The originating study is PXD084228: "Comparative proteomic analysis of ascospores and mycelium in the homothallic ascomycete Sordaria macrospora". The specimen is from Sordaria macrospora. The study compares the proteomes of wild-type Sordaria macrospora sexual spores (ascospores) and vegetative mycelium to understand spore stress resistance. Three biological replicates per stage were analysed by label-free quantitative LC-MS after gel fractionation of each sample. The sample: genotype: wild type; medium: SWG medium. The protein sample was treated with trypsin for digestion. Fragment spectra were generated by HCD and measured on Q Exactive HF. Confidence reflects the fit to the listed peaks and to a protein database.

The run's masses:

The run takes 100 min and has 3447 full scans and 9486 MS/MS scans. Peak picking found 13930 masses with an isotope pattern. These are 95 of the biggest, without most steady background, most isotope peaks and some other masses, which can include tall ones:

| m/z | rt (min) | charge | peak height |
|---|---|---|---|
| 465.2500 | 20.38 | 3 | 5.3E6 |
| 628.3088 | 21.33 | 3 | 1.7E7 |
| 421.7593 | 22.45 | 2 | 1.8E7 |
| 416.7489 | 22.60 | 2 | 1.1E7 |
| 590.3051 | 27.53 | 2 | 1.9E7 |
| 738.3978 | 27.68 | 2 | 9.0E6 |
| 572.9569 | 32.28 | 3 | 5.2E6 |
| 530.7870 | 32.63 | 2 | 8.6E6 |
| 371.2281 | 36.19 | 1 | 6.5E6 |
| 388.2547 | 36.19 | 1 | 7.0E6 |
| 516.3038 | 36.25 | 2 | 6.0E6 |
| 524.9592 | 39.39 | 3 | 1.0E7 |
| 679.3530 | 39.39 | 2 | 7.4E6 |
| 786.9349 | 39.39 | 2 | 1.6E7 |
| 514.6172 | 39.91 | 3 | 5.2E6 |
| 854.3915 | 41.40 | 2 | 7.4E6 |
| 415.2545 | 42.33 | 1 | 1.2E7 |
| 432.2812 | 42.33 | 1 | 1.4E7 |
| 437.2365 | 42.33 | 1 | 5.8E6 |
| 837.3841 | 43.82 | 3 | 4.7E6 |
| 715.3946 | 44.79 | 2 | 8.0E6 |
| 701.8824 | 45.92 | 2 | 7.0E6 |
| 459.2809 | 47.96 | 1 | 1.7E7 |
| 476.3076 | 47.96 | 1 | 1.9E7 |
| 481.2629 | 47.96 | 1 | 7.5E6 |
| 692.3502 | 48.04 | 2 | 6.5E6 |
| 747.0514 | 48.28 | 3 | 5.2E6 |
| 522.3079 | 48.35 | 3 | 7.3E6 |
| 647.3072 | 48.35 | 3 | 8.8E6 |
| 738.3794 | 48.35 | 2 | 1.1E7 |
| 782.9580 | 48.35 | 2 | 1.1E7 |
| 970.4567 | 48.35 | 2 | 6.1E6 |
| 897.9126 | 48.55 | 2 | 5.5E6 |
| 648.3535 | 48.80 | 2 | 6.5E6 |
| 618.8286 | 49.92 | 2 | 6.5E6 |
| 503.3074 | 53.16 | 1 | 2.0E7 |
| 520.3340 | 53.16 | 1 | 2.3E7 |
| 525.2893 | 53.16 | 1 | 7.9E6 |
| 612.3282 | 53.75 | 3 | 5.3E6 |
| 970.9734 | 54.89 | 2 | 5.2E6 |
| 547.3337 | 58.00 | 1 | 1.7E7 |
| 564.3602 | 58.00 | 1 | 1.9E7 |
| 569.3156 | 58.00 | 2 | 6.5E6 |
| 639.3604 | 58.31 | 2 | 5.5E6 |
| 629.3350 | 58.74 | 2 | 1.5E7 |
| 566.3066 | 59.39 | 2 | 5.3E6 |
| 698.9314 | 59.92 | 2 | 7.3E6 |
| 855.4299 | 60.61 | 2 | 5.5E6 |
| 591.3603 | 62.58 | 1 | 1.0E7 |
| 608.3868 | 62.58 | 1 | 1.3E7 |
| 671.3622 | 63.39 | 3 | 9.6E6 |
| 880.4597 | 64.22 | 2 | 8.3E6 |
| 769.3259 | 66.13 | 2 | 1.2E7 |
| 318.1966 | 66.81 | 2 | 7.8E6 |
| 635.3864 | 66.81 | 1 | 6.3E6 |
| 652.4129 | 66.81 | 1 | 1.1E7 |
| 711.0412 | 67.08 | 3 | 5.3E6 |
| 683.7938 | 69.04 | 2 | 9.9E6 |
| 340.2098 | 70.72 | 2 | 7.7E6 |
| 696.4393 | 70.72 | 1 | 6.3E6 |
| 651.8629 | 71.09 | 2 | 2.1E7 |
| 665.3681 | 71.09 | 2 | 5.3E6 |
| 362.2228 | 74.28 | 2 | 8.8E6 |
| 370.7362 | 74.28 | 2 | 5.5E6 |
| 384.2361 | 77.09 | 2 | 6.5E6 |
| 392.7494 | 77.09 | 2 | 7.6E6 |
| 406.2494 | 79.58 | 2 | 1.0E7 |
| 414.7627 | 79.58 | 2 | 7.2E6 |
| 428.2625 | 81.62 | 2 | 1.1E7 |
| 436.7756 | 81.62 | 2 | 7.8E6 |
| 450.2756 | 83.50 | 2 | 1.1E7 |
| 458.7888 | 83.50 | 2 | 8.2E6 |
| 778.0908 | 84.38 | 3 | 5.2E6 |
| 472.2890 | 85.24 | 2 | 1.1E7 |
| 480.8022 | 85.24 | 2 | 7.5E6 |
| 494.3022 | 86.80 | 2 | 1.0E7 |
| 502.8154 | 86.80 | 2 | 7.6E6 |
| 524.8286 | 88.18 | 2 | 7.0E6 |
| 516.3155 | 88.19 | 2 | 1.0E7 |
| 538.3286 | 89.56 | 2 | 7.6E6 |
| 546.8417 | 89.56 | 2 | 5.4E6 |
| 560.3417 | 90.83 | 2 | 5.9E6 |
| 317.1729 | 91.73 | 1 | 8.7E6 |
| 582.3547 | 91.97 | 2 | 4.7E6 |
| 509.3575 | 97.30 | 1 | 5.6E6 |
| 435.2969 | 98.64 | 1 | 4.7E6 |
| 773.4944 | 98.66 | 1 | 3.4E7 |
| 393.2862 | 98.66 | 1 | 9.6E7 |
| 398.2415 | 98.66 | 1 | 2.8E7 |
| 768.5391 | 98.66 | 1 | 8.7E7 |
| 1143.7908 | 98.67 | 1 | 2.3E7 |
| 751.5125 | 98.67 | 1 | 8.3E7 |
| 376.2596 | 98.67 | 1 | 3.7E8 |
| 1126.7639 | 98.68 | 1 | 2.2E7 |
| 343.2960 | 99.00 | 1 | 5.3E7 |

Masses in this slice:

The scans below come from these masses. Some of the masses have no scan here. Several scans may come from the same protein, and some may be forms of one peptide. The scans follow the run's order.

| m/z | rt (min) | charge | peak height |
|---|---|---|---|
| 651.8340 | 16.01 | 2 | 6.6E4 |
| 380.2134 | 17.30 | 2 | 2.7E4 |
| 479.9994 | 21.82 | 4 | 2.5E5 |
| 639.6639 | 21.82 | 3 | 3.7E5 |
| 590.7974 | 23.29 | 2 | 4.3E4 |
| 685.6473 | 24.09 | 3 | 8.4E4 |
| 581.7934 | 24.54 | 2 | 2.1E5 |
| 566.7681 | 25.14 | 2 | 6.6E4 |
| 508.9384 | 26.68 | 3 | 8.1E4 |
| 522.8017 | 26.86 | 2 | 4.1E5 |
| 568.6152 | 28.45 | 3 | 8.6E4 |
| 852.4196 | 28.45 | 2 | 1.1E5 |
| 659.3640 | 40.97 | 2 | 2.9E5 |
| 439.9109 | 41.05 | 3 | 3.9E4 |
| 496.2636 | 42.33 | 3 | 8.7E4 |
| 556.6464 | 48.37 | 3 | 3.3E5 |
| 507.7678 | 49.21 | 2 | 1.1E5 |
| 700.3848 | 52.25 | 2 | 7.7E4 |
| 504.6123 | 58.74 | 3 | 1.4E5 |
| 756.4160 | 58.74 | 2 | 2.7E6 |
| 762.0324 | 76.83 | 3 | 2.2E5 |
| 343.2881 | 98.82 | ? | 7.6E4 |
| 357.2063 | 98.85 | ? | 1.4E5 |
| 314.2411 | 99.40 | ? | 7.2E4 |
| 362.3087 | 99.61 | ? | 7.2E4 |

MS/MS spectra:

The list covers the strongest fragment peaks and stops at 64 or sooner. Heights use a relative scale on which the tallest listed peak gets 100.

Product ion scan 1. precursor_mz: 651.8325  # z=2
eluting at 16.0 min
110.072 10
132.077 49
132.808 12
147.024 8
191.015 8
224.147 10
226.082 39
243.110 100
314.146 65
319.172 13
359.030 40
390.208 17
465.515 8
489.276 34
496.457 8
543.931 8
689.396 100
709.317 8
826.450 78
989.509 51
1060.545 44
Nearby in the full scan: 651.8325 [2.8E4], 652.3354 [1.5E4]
Fragment ions: y3+ at 319.17, y4+ at 390.21, y5+ at 489.28, y7+ at 689.40, y8+ at 826.45, y9+ at 989.51, y10+ at 1060.55, b2+ at 243.11, b3+ at 314.15, b2-NH3+ at 226.08, imm H at 110.07
Proposed peptide: NQAYHSIVASGR
ID confidence: confident
From: Xaa-Pro aminopeptidase (SMACR_04549, A0A8S8ZHE1)

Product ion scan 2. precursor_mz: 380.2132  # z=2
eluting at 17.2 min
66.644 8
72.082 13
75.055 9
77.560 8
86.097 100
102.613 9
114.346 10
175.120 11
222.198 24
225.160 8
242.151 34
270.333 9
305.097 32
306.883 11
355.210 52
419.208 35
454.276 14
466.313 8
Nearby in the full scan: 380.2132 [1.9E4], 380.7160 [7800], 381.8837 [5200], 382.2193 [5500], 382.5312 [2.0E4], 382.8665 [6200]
Fragment ions: y1+ at 175.12, y3+ at 419.21, b3+ at 242.15, y3-CH4SO+ at 355.21, y4-CH4SO+ at 454.28, imm V at 72.08, imm L/I at 86.10
Proposed peptide: AGLVPM[Oxidation]R
ID confidence: probable
From: dihydroxy-acid dehydratase (SMACR_02748, A0A8S9A2C2)

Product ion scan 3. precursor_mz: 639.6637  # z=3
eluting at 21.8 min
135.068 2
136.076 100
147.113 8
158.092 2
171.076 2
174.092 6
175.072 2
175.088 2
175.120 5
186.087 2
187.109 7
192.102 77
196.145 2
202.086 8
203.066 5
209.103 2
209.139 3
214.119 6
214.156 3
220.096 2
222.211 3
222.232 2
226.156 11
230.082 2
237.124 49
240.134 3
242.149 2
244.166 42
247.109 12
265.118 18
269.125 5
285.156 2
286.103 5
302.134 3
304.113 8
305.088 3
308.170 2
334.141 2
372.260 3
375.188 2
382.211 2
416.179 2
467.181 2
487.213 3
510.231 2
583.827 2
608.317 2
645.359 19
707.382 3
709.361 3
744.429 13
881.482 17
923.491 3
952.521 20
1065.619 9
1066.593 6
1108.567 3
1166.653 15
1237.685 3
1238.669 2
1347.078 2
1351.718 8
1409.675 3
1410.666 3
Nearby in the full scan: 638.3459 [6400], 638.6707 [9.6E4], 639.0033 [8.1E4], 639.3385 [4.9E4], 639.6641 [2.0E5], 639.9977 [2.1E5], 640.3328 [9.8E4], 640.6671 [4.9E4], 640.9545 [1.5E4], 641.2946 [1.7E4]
Fragment ions: y1+ at 147.11, y2+ at 244.17, y3+ at 372.26, y6+ at 645.36, y7+ at 744.43, y8+ at 881.48, y9+ at 952.52, y10+ at 1065.62, y11+ at 1166.65, y11++ at 583.83, y12+ at 1237.69, y13+ at 1351.72, b2+ at 265.12, b4+ at 467.18, y2-H2O+ at 226.16, y4-H2O++ at 242.15, b2-H2O+ at 247.11, b3-H2O+ at 334.14, a2+ at 237.12, int. NA-CO at 158.09, int. SD-CO at 175.07, int. NA at 186.09, int. SD at 203.07, int. AH at 209.10, int. VN at 214.12, int. VNA at 285.16, int. TSD-H2O at 286.10, int. SDV at 302.13, int. TSD at 304.11, int. AHV at 308.17, int. SDVN at 416.18, imm Y at 136.08
Proposed peptide: YTSDVNATLAHVGSEKPK
ID confidence: confident
From: Xaa-Pro aminopeptidase (SMACR_04549, A0A8S8ZHE1)

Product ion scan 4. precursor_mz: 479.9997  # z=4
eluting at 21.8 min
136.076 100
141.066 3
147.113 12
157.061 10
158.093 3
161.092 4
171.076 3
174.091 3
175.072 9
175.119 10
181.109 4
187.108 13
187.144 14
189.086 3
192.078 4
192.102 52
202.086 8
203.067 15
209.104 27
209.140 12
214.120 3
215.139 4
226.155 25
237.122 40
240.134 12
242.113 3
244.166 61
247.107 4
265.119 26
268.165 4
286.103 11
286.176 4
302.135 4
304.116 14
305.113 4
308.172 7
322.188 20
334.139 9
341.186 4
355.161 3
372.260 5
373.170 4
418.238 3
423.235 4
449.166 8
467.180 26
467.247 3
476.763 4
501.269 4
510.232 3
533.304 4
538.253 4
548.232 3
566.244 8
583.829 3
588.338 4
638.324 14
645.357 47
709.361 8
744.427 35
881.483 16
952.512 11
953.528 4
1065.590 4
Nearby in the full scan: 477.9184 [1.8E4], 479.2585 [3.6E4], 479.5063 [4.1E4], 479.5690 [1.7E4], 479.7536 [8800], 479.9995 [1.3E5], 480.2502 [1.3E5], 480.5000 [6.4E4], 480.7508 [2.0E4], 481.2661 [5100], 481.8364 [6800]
The same neutral mass as scan 3, in a different charge state and at about the same time. Recurring here: that scan's y1+, y2+, y3+, y6+, y7+, y8+, y9+ and y11++.
Fragment ions: y1+ at 147.11, y2+ at 244.17, y3+ at 372.26, y5+ at 588.34, y6+ at 645.36, y7+ at 744.43, y8+ at 881.48, y9+ at 952.51, y9++ at 476.76, y10+ at 1065.59, y10++ at 533.30, y11++ at 583.83, b2+ at 265.12, b4+ at 467.18, b5+ at 566.24, y2-H2O+ at 226.16, b2-H2O+ at 247.11, b3-H2O+ at 334.14, b4-H2O+ at 449.17, b5-H2O+ at 548.23, a2+ at 237.12, a5+ at 538.25, int. TS-CO at 161.09, int. TS-H2O at 171.08, int. SD-CO at 175.07, int. AH-CO at 181.11, int. TL-CO at 187.14, int. TS at 189.09, int. SD at 203.07, int. AH at 209.10, int. VN at 214.12, int. TL at 215.14, int. ATL-H2O at 268.17, int. TSD-H2O at 286.10, int. ATL at 286.18, int. SDV at 302.14, int. TSD at 304.12, int. AHV at 308.17, int. LAH at 322.19, int. VGSE at 373.17, int. TLAH at 423.24, imm Y at 136.08
Proposed peptide: YTSDVNATLAHVGSEKPK
ID confidence: confident
From: Xaa-Pro aminopeptidase (SMACR_04549, A0A8S8ZHE1)

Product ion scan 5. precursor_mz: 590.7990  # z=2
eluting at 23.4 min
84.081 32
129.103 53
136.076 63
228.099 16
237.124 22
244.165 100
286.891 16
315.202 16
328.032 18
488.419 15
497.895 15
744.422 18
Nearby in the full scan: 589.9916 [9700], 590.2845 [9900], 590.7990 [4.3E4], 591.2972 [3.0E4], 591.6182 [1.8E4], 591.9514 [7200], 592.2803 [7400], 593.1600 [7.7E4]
Fragment ions: y2+ at 244.17, y3+ at 315.20, y7+ at 744.42, y1-H2O+ at 129.10, imm K-NH3 at 84.08, imm Y at 136.08
Proposed peptide: DGTYNLTTAPK
ID confidence: probable
From: Xaa-Pro aminopeptidase (SMACR_04549, A0A8S8ZHE1)

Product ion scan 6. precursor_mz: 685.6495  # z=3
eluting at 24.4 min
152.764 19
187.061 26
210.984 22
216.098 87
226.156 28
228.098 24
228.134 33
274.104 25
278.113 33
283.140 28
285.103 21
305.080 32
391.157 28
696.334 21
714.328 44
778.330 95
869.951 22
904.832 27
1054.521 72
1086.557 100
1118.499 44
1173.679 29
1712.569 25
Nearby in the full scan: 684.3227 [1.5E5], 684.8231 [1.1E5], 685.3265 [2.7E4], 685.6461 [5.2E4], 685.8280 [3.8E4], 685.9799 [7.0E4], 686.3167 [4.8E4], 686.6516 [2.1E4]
Fragment ions: y6+ at 778.33, y9+ at 1118.50, y12++ at 696.33, b3+ at 274.10, y6-CH4SO+ at 714.33
Proposed peptide: DGTYNLTTAPKDPEEM[Oxidation]EK
ID confidence: possible
From: Xaa-Pro aminopeptidase (SMACR_04549, A0A8S8ZHE1), if the peptide is right

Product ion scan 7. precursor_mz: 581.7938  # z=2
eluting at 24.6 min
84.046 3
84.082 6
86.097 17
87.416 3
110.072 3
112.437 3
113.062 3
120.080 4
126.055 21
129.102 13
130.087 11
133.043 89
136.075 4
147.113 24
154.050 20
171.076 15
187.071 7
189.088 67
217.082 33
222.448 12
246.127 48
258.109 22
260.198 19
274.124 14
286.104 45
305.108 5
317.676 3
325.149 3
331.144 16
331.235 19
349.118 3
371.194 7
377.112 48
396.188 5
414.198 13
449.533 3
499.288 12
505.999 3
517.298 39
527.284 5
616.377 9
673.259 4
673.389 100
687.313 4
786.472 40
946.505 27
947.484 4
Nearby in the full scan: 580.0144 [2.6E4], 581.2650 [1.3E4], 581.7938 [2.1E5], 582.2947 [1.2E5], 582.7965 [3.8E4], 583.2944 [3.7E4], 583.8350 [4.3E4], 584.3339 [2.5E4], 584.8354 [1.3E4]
Fragment ions: y1+ at 147.11, y2+ at 260.20, y3+ at 331.24, y5+ at 517.30, y7+ at 673.39, y8+ at 786.47, y9+ at 946.51, b2+ at 217.08, b3+ at 377.11, y1-H2O+ at 129.10, y1-NH3+ at 130.09, y5-H2O+ at 499.29, a2+ at 189.09, a3+ at 349.12, int. GE at 187.07, int. C[Carbamidomethyl]L-CO at 246.13, int. GEA at 258.11, int. C[Carbamidomethyl]L at 274.12, int. C[Carbamidomethyl]LG at 331.14, int. GEAI at 371.19, imm E-H2O at 84.05, imm K-NH3 at 84.08, imm L/I at 86.10, imm C(cam) at 133.04
Proposed peptide: SEC[Carbamidomethyl]LGVGEAIK
ID confidence: confident
From: dihydroxy-acid dehydratase (SMACR_02748, A0A8S9A2C2)

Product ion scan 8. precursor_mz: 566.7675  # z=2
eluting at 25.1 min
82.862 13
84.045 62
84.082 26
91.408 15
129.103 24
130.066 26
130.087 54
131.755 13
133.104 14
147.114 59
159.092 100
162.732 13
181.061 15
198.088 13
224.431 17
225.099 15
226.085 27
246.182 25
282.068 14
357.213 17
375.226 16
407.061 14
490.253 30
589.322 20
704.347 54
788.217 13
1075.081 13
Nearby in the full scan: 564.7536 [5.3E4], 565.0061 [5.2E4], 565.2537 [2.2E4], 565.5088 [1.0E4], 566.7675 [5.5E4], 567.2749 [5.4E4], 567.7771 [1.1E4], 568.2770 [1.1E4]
Fragment ions: y1+ at 147.11, y2+ at 246.18, y3+ at 375.23, y4+ at 490.25, y5+ at 589.32, y6+ at 704.35, y1-H2O+ at 129.10, y1-NH3+ at 130.09, y3-H2O+ at 357.21, b2-H2O+ at 225.10, b2-NH3+ at 226.09, imm E-H2O at 84.05, imm K-NH3 at 84.08, imm W at 159.09
Proposed peptide: QNWDVDEVK
ID confidence: confident
From: Xaa-Pro aminopeptidase (SMACR_04549, A0A8S8ZHE1)

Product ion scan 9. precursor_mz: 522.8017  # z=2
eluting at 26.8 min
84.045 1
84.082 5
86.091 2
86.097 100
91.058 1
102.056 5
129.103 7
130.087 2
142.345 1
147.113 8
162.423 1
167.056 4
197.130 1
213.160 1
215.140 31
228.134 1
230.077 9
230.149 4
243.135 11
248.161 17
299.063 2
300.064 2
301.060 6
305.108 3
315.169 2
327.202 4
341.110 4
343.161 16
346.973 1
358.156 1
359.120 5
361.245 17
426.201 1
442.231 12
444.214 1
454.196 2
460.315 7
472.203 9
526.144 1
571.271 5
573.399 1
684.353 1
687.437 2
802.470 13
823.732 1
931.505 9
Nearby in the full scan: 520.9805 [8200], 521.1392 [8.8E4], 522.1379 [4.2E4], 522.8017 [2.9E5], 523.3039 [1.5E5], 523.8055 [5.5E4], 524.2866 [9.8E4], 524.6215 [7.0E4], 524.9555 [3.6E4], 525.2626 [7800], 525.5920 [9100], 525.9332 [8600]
Fragment ions: y1+ at 147.11, y2+ at 248.16, y3+ at 361.25, y4+ at 460.32, y5+ at 573.40, y6+ at 687.44, y7+ at 802.47, y8+ at 931.51, b2+ at 243.14, b3+ at 358.16, b4+ at 472.20, b6+ at 684.35, y1-H2O+ at 129.10, y1-NH3+ at 130.09, y2-H2O+ at 230.15, b4-H2O+ at 454.20, a2+ at 215.14, int. LV at 213.16, int. NL at 228.13, int. DN at 230.08, int. NLV at 327.20, int. EDN-H2O at 341.11, int. DNL at 343.16, int. EDN at 359.12, int. DNLV at 442.23, imm E-H2O at 84.05, imm K-NH3 at 84.08, imm L/I at 86.10, imm E at 102.06
Proposed peptide: IEDNLVITK
ID confidence: confident
From: Xaa-Pro aminopeptidase (SMACR_04549, A0A8S8ZHE1)

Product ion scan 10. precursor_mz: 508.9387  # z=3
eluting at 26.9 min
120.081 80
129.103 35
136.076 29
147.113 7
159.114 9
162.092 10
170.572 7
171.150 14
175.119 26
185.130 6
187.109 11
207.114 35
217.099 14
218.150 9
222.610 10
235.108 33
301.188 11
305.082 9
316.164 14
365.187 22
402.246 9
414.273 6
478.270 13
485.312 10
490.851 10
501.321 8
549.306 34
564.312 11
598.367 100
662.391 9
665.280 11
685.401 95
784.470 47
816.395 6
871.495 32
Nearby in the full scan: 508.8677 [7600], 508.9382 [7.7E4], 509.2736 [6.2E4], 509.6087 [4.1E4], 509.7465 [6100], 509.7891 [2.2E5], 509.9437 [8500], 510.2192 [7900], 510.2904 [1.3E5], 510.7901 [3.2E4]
Fragment ions: y1+ at 147.11, y2+ at 218.15, y3+ at 365.19, y4+ at 478.27, y5+ at 549.31, y6+ at 662.39, y1-H2O+ at 129.10, y3-CH4SO+ at 301.19, y4-CH4SO+ at 414.27, y5-CH4SO+ at 485.31, a2+ at 171.15, imm Y at 136.08
Proposed peptide: VVKDEYELAIM[Oxidation]AK
ID confidence: confident
From: Xaa-Pro aminopeptidase (SMACR_04549, A0A8S8ZHE1)
Further peaks fit a co-eluting peptide: FSVSPVVQR (2+, m/z 509.79): y1+ at 175.12, b2+ at 235.11, y3+ at 402.25, y5+ at 598.37, y6+ at 685.40, y7+ at 784.47, y8+ at 871.50

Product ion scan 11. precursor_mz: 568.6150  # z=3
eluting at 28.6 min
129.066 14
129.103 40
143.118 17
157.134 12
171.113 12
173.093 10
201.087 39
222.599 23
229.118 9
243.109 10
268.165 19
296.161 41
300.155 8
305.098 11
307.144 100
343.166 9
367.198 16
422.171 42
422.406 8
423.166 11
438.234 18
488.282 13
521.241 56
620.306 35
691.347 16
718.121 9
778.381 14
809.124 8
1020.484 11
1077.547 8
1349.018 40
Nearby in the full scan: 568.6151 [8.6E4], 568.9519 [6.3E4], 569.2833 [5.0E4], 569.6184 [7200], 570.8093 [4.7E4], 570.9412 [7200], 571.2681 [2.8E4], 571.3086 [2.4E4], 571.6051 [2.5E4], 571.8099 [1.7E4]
Fragment ions: y2+ at 307.14, y3+ at 422.17, y4+ at 521.24, y5+ at 620.31, y6+ at 691.35, y7+ at 778.38, y10+ at 1020.48, b2+ at 201.09, y1-H2O+ at 129.10, b3-H2O+ at 296.16, b4-H2O+ at 367.20, b5-H2O+ at 438.23, a2+ at 173.09, int. AV-CO at 143.12, int. AV at 171.11, int. VE at 229.12, int. GGQ at 243.11, int. AVE at 300.16
Proposed peptide: EAIAAVEGGQSAVVDC[Carbamidomethyl]K
ID confidence: confident
From: Pyruvate decarboxylase (SMACR_04539, A0A8S8ZR47)

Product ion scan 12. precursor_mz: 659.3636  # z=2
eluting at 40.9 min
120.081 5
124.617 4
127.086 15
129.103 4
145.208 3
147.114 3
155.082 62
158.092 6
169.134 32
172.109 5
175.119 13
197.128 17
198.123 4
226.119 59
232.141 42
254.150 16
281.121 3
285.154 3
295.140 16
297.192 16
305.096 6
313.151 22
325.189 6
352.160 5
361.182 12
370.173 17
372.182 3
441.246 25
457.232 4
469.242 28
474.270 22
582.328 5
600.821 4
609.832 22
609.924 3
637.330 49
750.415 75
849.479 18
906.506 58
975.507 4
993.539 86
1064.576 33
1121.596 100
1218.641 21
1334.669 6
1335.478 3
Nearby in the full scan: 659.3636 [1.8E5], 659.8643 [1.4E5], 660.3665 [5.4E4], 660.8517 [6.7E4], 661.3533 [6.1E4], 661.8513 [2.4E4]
Fragment ions: y1+ at 175.12, y2+ at 232.14, y3+ at 361.18, y4+ at 474.27, y5+ at 637.33, y6+ at 750.42, y7+ at 849.48, y8+ at 906.51, y9+ at 993.54, y10+ at 1064.58, y11+ at 1121.60, y12+ at 1218.64, y12++ at 609.83, b2+ at 197.13, b3+ at 254.15, b4+ at 325.19, b6+ at 469.24, y1-NH3+ at 158.09, y12-H2O++ at 600.82, a2+ at 169.13, a4+ at 297.19, a6+ at 441.25, int. PG-CO at 127.09, int. PG at 155.08, int. PGA at 226.12, int. PGAS at 313.15, int. PGASG at 370.17
Proposed peptide: VPGASGVLYLEGR
ID confidence: confident
From: Xaa-Pro aminopeptidase (SMACR_04549, A0A8S8ZHE1)

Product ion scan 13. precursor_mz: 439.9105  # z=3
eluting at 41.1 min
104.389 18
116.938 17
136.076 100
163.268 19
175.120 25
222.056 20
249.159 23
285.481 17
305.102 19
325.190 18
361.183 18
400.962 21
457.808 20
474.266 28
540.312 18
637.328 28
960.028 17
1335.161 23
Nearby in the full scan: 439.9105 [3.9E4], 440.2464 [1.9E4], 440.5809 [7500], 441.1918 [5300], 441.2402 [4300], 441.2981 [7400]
Same neutral mass as scan 12, in a different charge state and at about the same time. Recurring here: that scan's b4+, y1+, y3+, y4+ and y5+.
Fragment ions: y1+ at 175.12, y3+ at 361.18, y4+ at 474.27, y5+ at 637.33, b4+ at 325.19, imm Y at 136.08
Proposed peptide: VPGASGVLYLEGR
ID confidence: probable
From: Xaa-Pro aminopeptidase (SMACR_04549, A0A8S8ZHE1)

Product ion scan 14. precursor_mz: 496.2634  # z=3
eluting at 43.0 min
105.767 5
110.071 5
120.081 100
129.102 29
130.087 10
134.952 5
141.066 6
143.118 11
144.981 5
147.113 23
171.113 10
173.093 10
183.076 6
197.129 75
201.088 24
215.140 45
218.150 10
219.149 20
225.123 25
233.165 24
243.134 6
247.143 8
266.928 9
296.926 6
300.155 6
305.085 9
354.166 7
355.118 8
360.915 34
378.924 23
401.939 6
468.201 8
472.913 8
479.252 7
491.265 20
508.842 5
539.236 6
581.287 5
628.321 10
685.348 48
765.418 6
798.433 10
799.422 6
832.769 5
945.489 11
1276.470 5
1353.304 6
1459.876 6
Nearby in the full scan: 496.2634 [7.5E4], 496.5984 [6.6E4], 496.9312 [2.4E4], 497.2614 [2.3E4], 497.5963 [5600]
Fragment ions: y1+ at 147.11, y2+ at 218.15, y4+ at 491.27, y5+ at 628.32, y6+ at 685.35, y7+ at 798.43, y8+ at 945.49, b2+ at 243.13, y1-H2O+ at 129.10, y1-NH3+ at 130.09, b2-H2O+ at 225.12, b3-H2O+ at 354.17, a2+ at 215.14, int. AV-CO at 143.12, int. AV at 171.11, int. EA-CO at 173.09, int. EA-H2O at 183.08, int. EA at 201.09, int. VF-CO at 219.15, int. VF at 247.14, int. EAV at 300.16, int. GHC[Carbamidomethyl] at 355.12, int. LGHC[Carbamidomethyl] at 468.20, imm H at 110.07, imm F at 120.08
Proposed peptide: ELEAVFLGHC[Carbamidomethyl]IAK
ID confidence: confident
From: Xaa-Pro aminopeptidase (SMACR_04549, A0A8S8ZHE1)

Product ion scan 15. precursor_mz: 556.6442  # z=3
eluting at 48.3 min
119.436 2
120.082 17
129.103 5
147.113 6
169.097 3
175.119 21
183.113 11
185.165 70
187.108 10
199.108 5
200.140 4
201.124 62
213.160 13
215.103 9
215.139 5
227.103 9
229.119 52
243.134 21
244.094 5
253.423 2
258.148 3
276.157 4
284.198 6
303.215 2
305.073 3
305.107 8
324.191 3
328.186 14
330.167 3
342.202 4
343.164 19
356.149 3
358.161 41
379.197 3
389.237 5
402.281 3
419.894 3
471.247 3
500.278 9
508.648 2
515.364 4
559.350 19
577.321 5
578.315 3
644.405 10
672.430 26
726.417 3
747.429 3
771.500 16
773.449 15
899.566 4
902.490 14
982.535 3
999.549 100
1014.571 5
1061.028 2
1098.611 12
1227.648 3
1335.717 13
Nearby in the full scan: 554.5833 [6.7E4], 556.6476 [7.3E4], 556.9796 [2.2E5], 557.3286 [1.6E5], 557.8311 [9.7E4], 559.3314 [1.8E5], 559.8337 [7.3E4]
Fragment ions: y1+ at 175.12, y2+ at 303.22, y3+ at 402.28, y4+ at 515.36, y5+ at 644.41, y6+ at 773.45, y7+ at 902.49, y8+ at 999.55, y8++ at 500.28, y9+ at 1098.61, y10+ at 1227.65, b2+ at 213.16, b3+ at 328.19, y8-NH3+ at 982.54, a2+ at 185.17, int. LDL at 342.20, int. DLE at 358.16, int. LDLE at 471.25
Proposed peptide: VLDLEVPEEELVKR
ID confidence: confident
From: dihydroxy-acid dehydratase (SMACR_02748, A0A8S9A2C2)

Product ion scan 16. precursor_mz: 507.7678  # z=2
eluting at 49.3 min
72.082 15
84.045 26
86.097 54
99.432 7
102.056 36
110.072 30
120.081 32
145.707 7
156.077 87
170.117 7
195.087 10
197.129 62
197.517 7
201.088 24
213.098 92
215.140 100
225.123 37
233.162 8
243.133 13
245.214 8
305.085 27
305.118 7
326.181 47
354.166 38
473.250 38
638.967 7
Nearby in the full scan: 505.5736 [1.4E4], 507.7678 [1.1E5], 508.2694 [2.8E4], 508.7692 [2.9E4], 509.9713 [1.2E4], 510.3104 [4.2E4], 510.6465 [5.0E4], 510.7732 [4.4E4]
Compared with scan 14, the neutral mass is about 472.25 Da lighter. Shared peaks include that scan's b2+. Moved by the same mass: scan 14's y5+ to 156.08 (y1+ here), y6+ to 213.10 (y2+ here), y7+ to 326.18 (y3+ here), y8+ to 473.25 (y4+ here).
Fragment ions: y1+ at 156.08, y2+ at 213.10, y3+ at 326.18, y4+ at 473.25, b2+ at 243.13, y2-H2O+ at 195.09, b2-H2O+ at 225.12, b3-H2O+ at 354.17, a1+ at 102.06, a2+ at 215.14, int. EA at 201.09, imm V at 72.08, imm E-H2O at 84.05, imm L/I at 86.10, imm H at 110.07, imm F at 120.08
Proposed peptide: ELEAVFLGH
ID confidence: confident
From: Xaa-Pro aminopeptidase (SMACR_04549, A0A8S8ZHE1)

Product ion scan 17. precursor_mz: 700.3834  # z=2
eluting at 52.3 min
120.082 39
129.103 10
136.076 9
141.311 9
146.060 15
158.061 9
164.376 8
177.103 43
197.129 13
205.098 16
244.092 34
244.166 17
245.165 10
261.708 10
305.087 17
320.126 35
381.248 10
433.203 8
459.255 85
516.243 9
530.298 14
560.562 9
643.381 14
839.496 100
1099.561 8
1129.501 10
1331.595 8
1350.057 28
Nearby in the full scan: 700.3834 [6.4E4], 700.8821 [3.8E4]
Fragment ions: y5+ at 459.26, y6+ at 530.30, y7+ at 643.38, y9+ at 839.50, b2+ at 205.10, b3+ at 320.13, y1-H2O+ at 129.10, a2+ at 177.10, int. PV at 197.13, int. DQ at 244.09, int. PVLA at 381.25, imm F at 120.08
Proposed peptide: GFDQLPVLAPTGGK
ID confidence: probable
From: Cystathionine beta-synthase (SMACR_09602, A0A8S8ZJL7)

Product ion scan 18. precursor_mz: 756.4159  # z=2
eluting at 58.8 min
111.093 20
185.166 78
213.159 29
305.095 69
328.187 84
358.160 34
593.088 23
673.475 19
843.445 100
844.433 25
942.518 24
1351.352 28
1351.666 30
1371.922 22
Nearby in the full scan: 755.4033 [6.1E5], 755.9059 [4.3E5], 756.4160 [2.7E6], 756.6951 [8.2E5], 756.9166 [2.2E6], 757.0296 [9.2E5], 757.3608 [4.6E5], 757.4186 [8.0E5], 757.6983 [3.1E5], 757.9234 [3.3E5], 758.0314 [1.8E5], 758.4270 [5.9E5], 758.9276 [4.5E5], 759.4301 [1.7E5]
Compared with scan 15, this peptide measures about 156.09 Da lighter. The peaks in common include scan 15's b2+ and b3+. Shifted by that mass: scan 15's y8+ to 843.45 (y7+ here), y9+ to 942.52 (y8+ here).
Fragment ions: y7+ at 843.45, y8+ at 942.52, b2+ at 213.16, b3+ at 328.19, a2+ at 185.17, int. DLE at 358.16
Proposed peptide: VLDLEVPEEELVK
ID confidence: probable
From: dihydroxy-acid dehydratase (SMACR_02748, A0A8S9A2C2)

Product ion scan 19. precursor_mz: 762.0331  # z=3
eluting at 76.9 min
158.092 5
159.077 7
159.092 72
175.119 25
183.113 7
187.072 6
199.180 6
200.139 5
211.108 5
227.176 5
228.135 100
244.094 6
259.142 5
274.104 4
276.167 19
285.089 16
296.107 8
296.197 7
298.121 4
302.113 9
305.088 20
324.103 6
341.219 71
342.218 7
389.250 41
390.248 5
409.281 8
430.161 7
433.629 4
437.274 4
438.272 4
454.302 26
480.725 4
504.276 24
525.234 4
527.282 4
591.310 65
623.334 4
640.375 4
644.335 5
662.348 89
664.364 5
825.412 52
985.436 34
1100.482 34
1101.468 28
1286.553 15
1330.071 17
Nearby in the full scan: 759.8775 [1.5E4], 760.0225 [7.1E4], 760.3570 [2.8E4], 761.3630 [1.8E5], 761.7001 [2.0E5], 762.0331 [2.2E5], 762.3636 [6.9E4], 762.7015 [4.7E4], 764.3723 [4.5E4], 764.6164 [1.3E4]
Fragment ions: y1+ at 175.12, y2+ at 276.17, y3+ at 389.25, y4+ at 504.28, y5+ at 591.31, y6+ at 662.35, y7+ at 825.41, y8+ at 985.44, y10+ at 1286.55, b2+ at 228.14, b3+ at 341.22, b4+ at 454.30, y1-NH3+ at 158.09, y2-NH3+ at 259.14, y6-H2O+ at 644.34, b2-NH3+ at 211.11, b4-NH3+ at 437.27, a2+ at 200.14, int. AS at 159.08, int. DA at 187.07, int. LL-CO at 199.18, int. LL at 227.18, int. DAG at 244.09, int. ASD at 274.10, int. C[Carbamidomethyl]Y-CO at 296.11, int. WD at 302.11, int. C[Carbamidomethyl]Y at 324.10, imm W at 159.09
Proposed peptide: LNLLLDAGGEWDC[Carbamidomethyl]YASDITR with an M+2 precursor
ID confidence: confident
From: Xaa-Pro aminopeptidase (SMACR_04549, A0A8S8ZHE1)

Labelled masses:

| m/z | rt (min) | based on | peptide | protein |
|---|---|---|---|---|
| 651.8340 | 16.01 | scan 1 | NQAYHSIVASGR | Xaa-Pro aminopeptidase (A0A8S8ZHE1) |
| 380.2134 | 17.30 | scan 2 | AGLVPM[Oxidation]R | dihydroxy-acid dehydratase (A0A8S9A2C2) |
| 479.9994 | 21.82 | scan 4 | YTSDVNATLAHVGSEKPK | Xaa-Pro aminopeptidase (A0A8S8ZHE1) |
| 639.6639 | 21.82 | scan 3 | YTSDVNATLAHVGSEKPK | Xaa-Pro aminopeptidase (A0A8S8ZHE1) |
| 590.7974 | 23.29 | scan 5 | DGTYNLTTAPK | Xaa-Pro aminopeptidase (A0A8S8ZHE1) |
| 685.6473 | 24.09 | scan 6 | DGTYNLTTAPKDPEEM[Oxidation]EK (uncertain) | Xaa-Pro aminopeptidase (A0A8S8ZHE1), if the peptide is right |
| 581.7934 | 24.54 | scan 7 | SEC[Carbamidomethyl]LGVGEAIK | dihydroxy-acid dehydratase (A0A8S9A2C2) |
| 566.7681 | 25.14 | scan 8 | QNWDVDEVK | Xaa-Pro aminopeptidase (A0A8S8ZHE1) |
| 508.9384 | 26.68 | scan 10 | VVKDEYELAIM[Oxidation]AK | Xaa-Pro aminopeptidase (A0A8S8ZHE1) |
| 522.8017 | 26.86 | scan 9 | IEDNLVITK | Xaa-Pro aminopeptidase (A0A8S8ZHE1) |
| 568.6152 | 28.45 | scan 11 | EAIAAVEGGQSAVVDC[Carbamidomethyl]K | Pyruvate decarboxylase (A0A8S8ZR47) |
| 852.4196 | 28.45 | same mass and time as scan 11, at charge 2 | EAIAAVEGGQSAVVDC[Carbamidomethyl]K | Pyruvate decarboxylase (A0A8S8ZR47) |
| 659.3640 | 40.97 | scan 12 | VPGASGVLYLEGR | Xaa-Pro aminopeptidase (A0A8S8ZHE1) |
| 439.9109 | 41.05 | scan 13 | VPGASGVLYLEGR | Xaa-Pro aminopeptidase (A0A8S8ZHE1) |
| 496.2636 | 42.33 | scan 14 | ELEAVFLGHC[Carbamidomethyl]IAK | Xaa-Pro aminopeptidase (A0A8S8ZHE1) |
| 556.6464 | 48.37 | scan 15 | VLDLEVPEEELVKR | dihydroxy-acid dehydratase (A0A8S9A2C2) |
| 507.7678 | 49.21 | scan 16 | ELEAVFLGH | Xaa-Pro aminopeptidase (A0A8S8ZHE1) |
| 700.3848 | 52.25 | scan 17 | GFDQLPVLAPTGGK | Cystathionine beta-synthase (A0A8S8ZJL7) |
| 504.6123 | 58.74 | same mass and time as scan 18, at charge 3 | VLDLEVPEEELVK | dihydroxy-acid dehydratase (A0A8S9A2C2) |
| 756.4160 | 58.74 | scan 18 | VLDLEVPEEELVK | dihydroxy-acid dehydratase (A0A8S9A2C2) |
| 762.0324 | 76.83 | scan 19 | LNLLLDAGGEWDC[Carbamidomethyl]YASDITR with an M+2 precursor | Xaa-Pro aminopeptidase (A0A8S8ZHE1) |
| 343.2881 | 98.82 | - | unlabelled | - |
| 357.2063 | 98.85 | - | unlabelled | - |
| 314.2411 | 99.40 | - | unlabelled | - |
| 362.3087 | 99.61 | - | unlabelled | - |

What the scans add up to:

- Scans 1, 3, 4, 5, 8, 9, 10, 12, 13, 14, 16 and 19: 10 peptides of Xaa-Pro aminopeptidase (SMACR_04549, A0A8S8ZHE1). These scans cover residues 63-75, 143-169, 206-218, 242-254, 258-269, 287-306 and 465-484 of its 496 residues. Scan 6 may belong here too.
- Scans 2, 7, 15 and 18: 4 peptides of dihydroxy-acid dehydratase (SMACR_02748, A0A8S9A2C2). These scans cover residues 104-110, 267-277 and 549-562 of its 596 residues.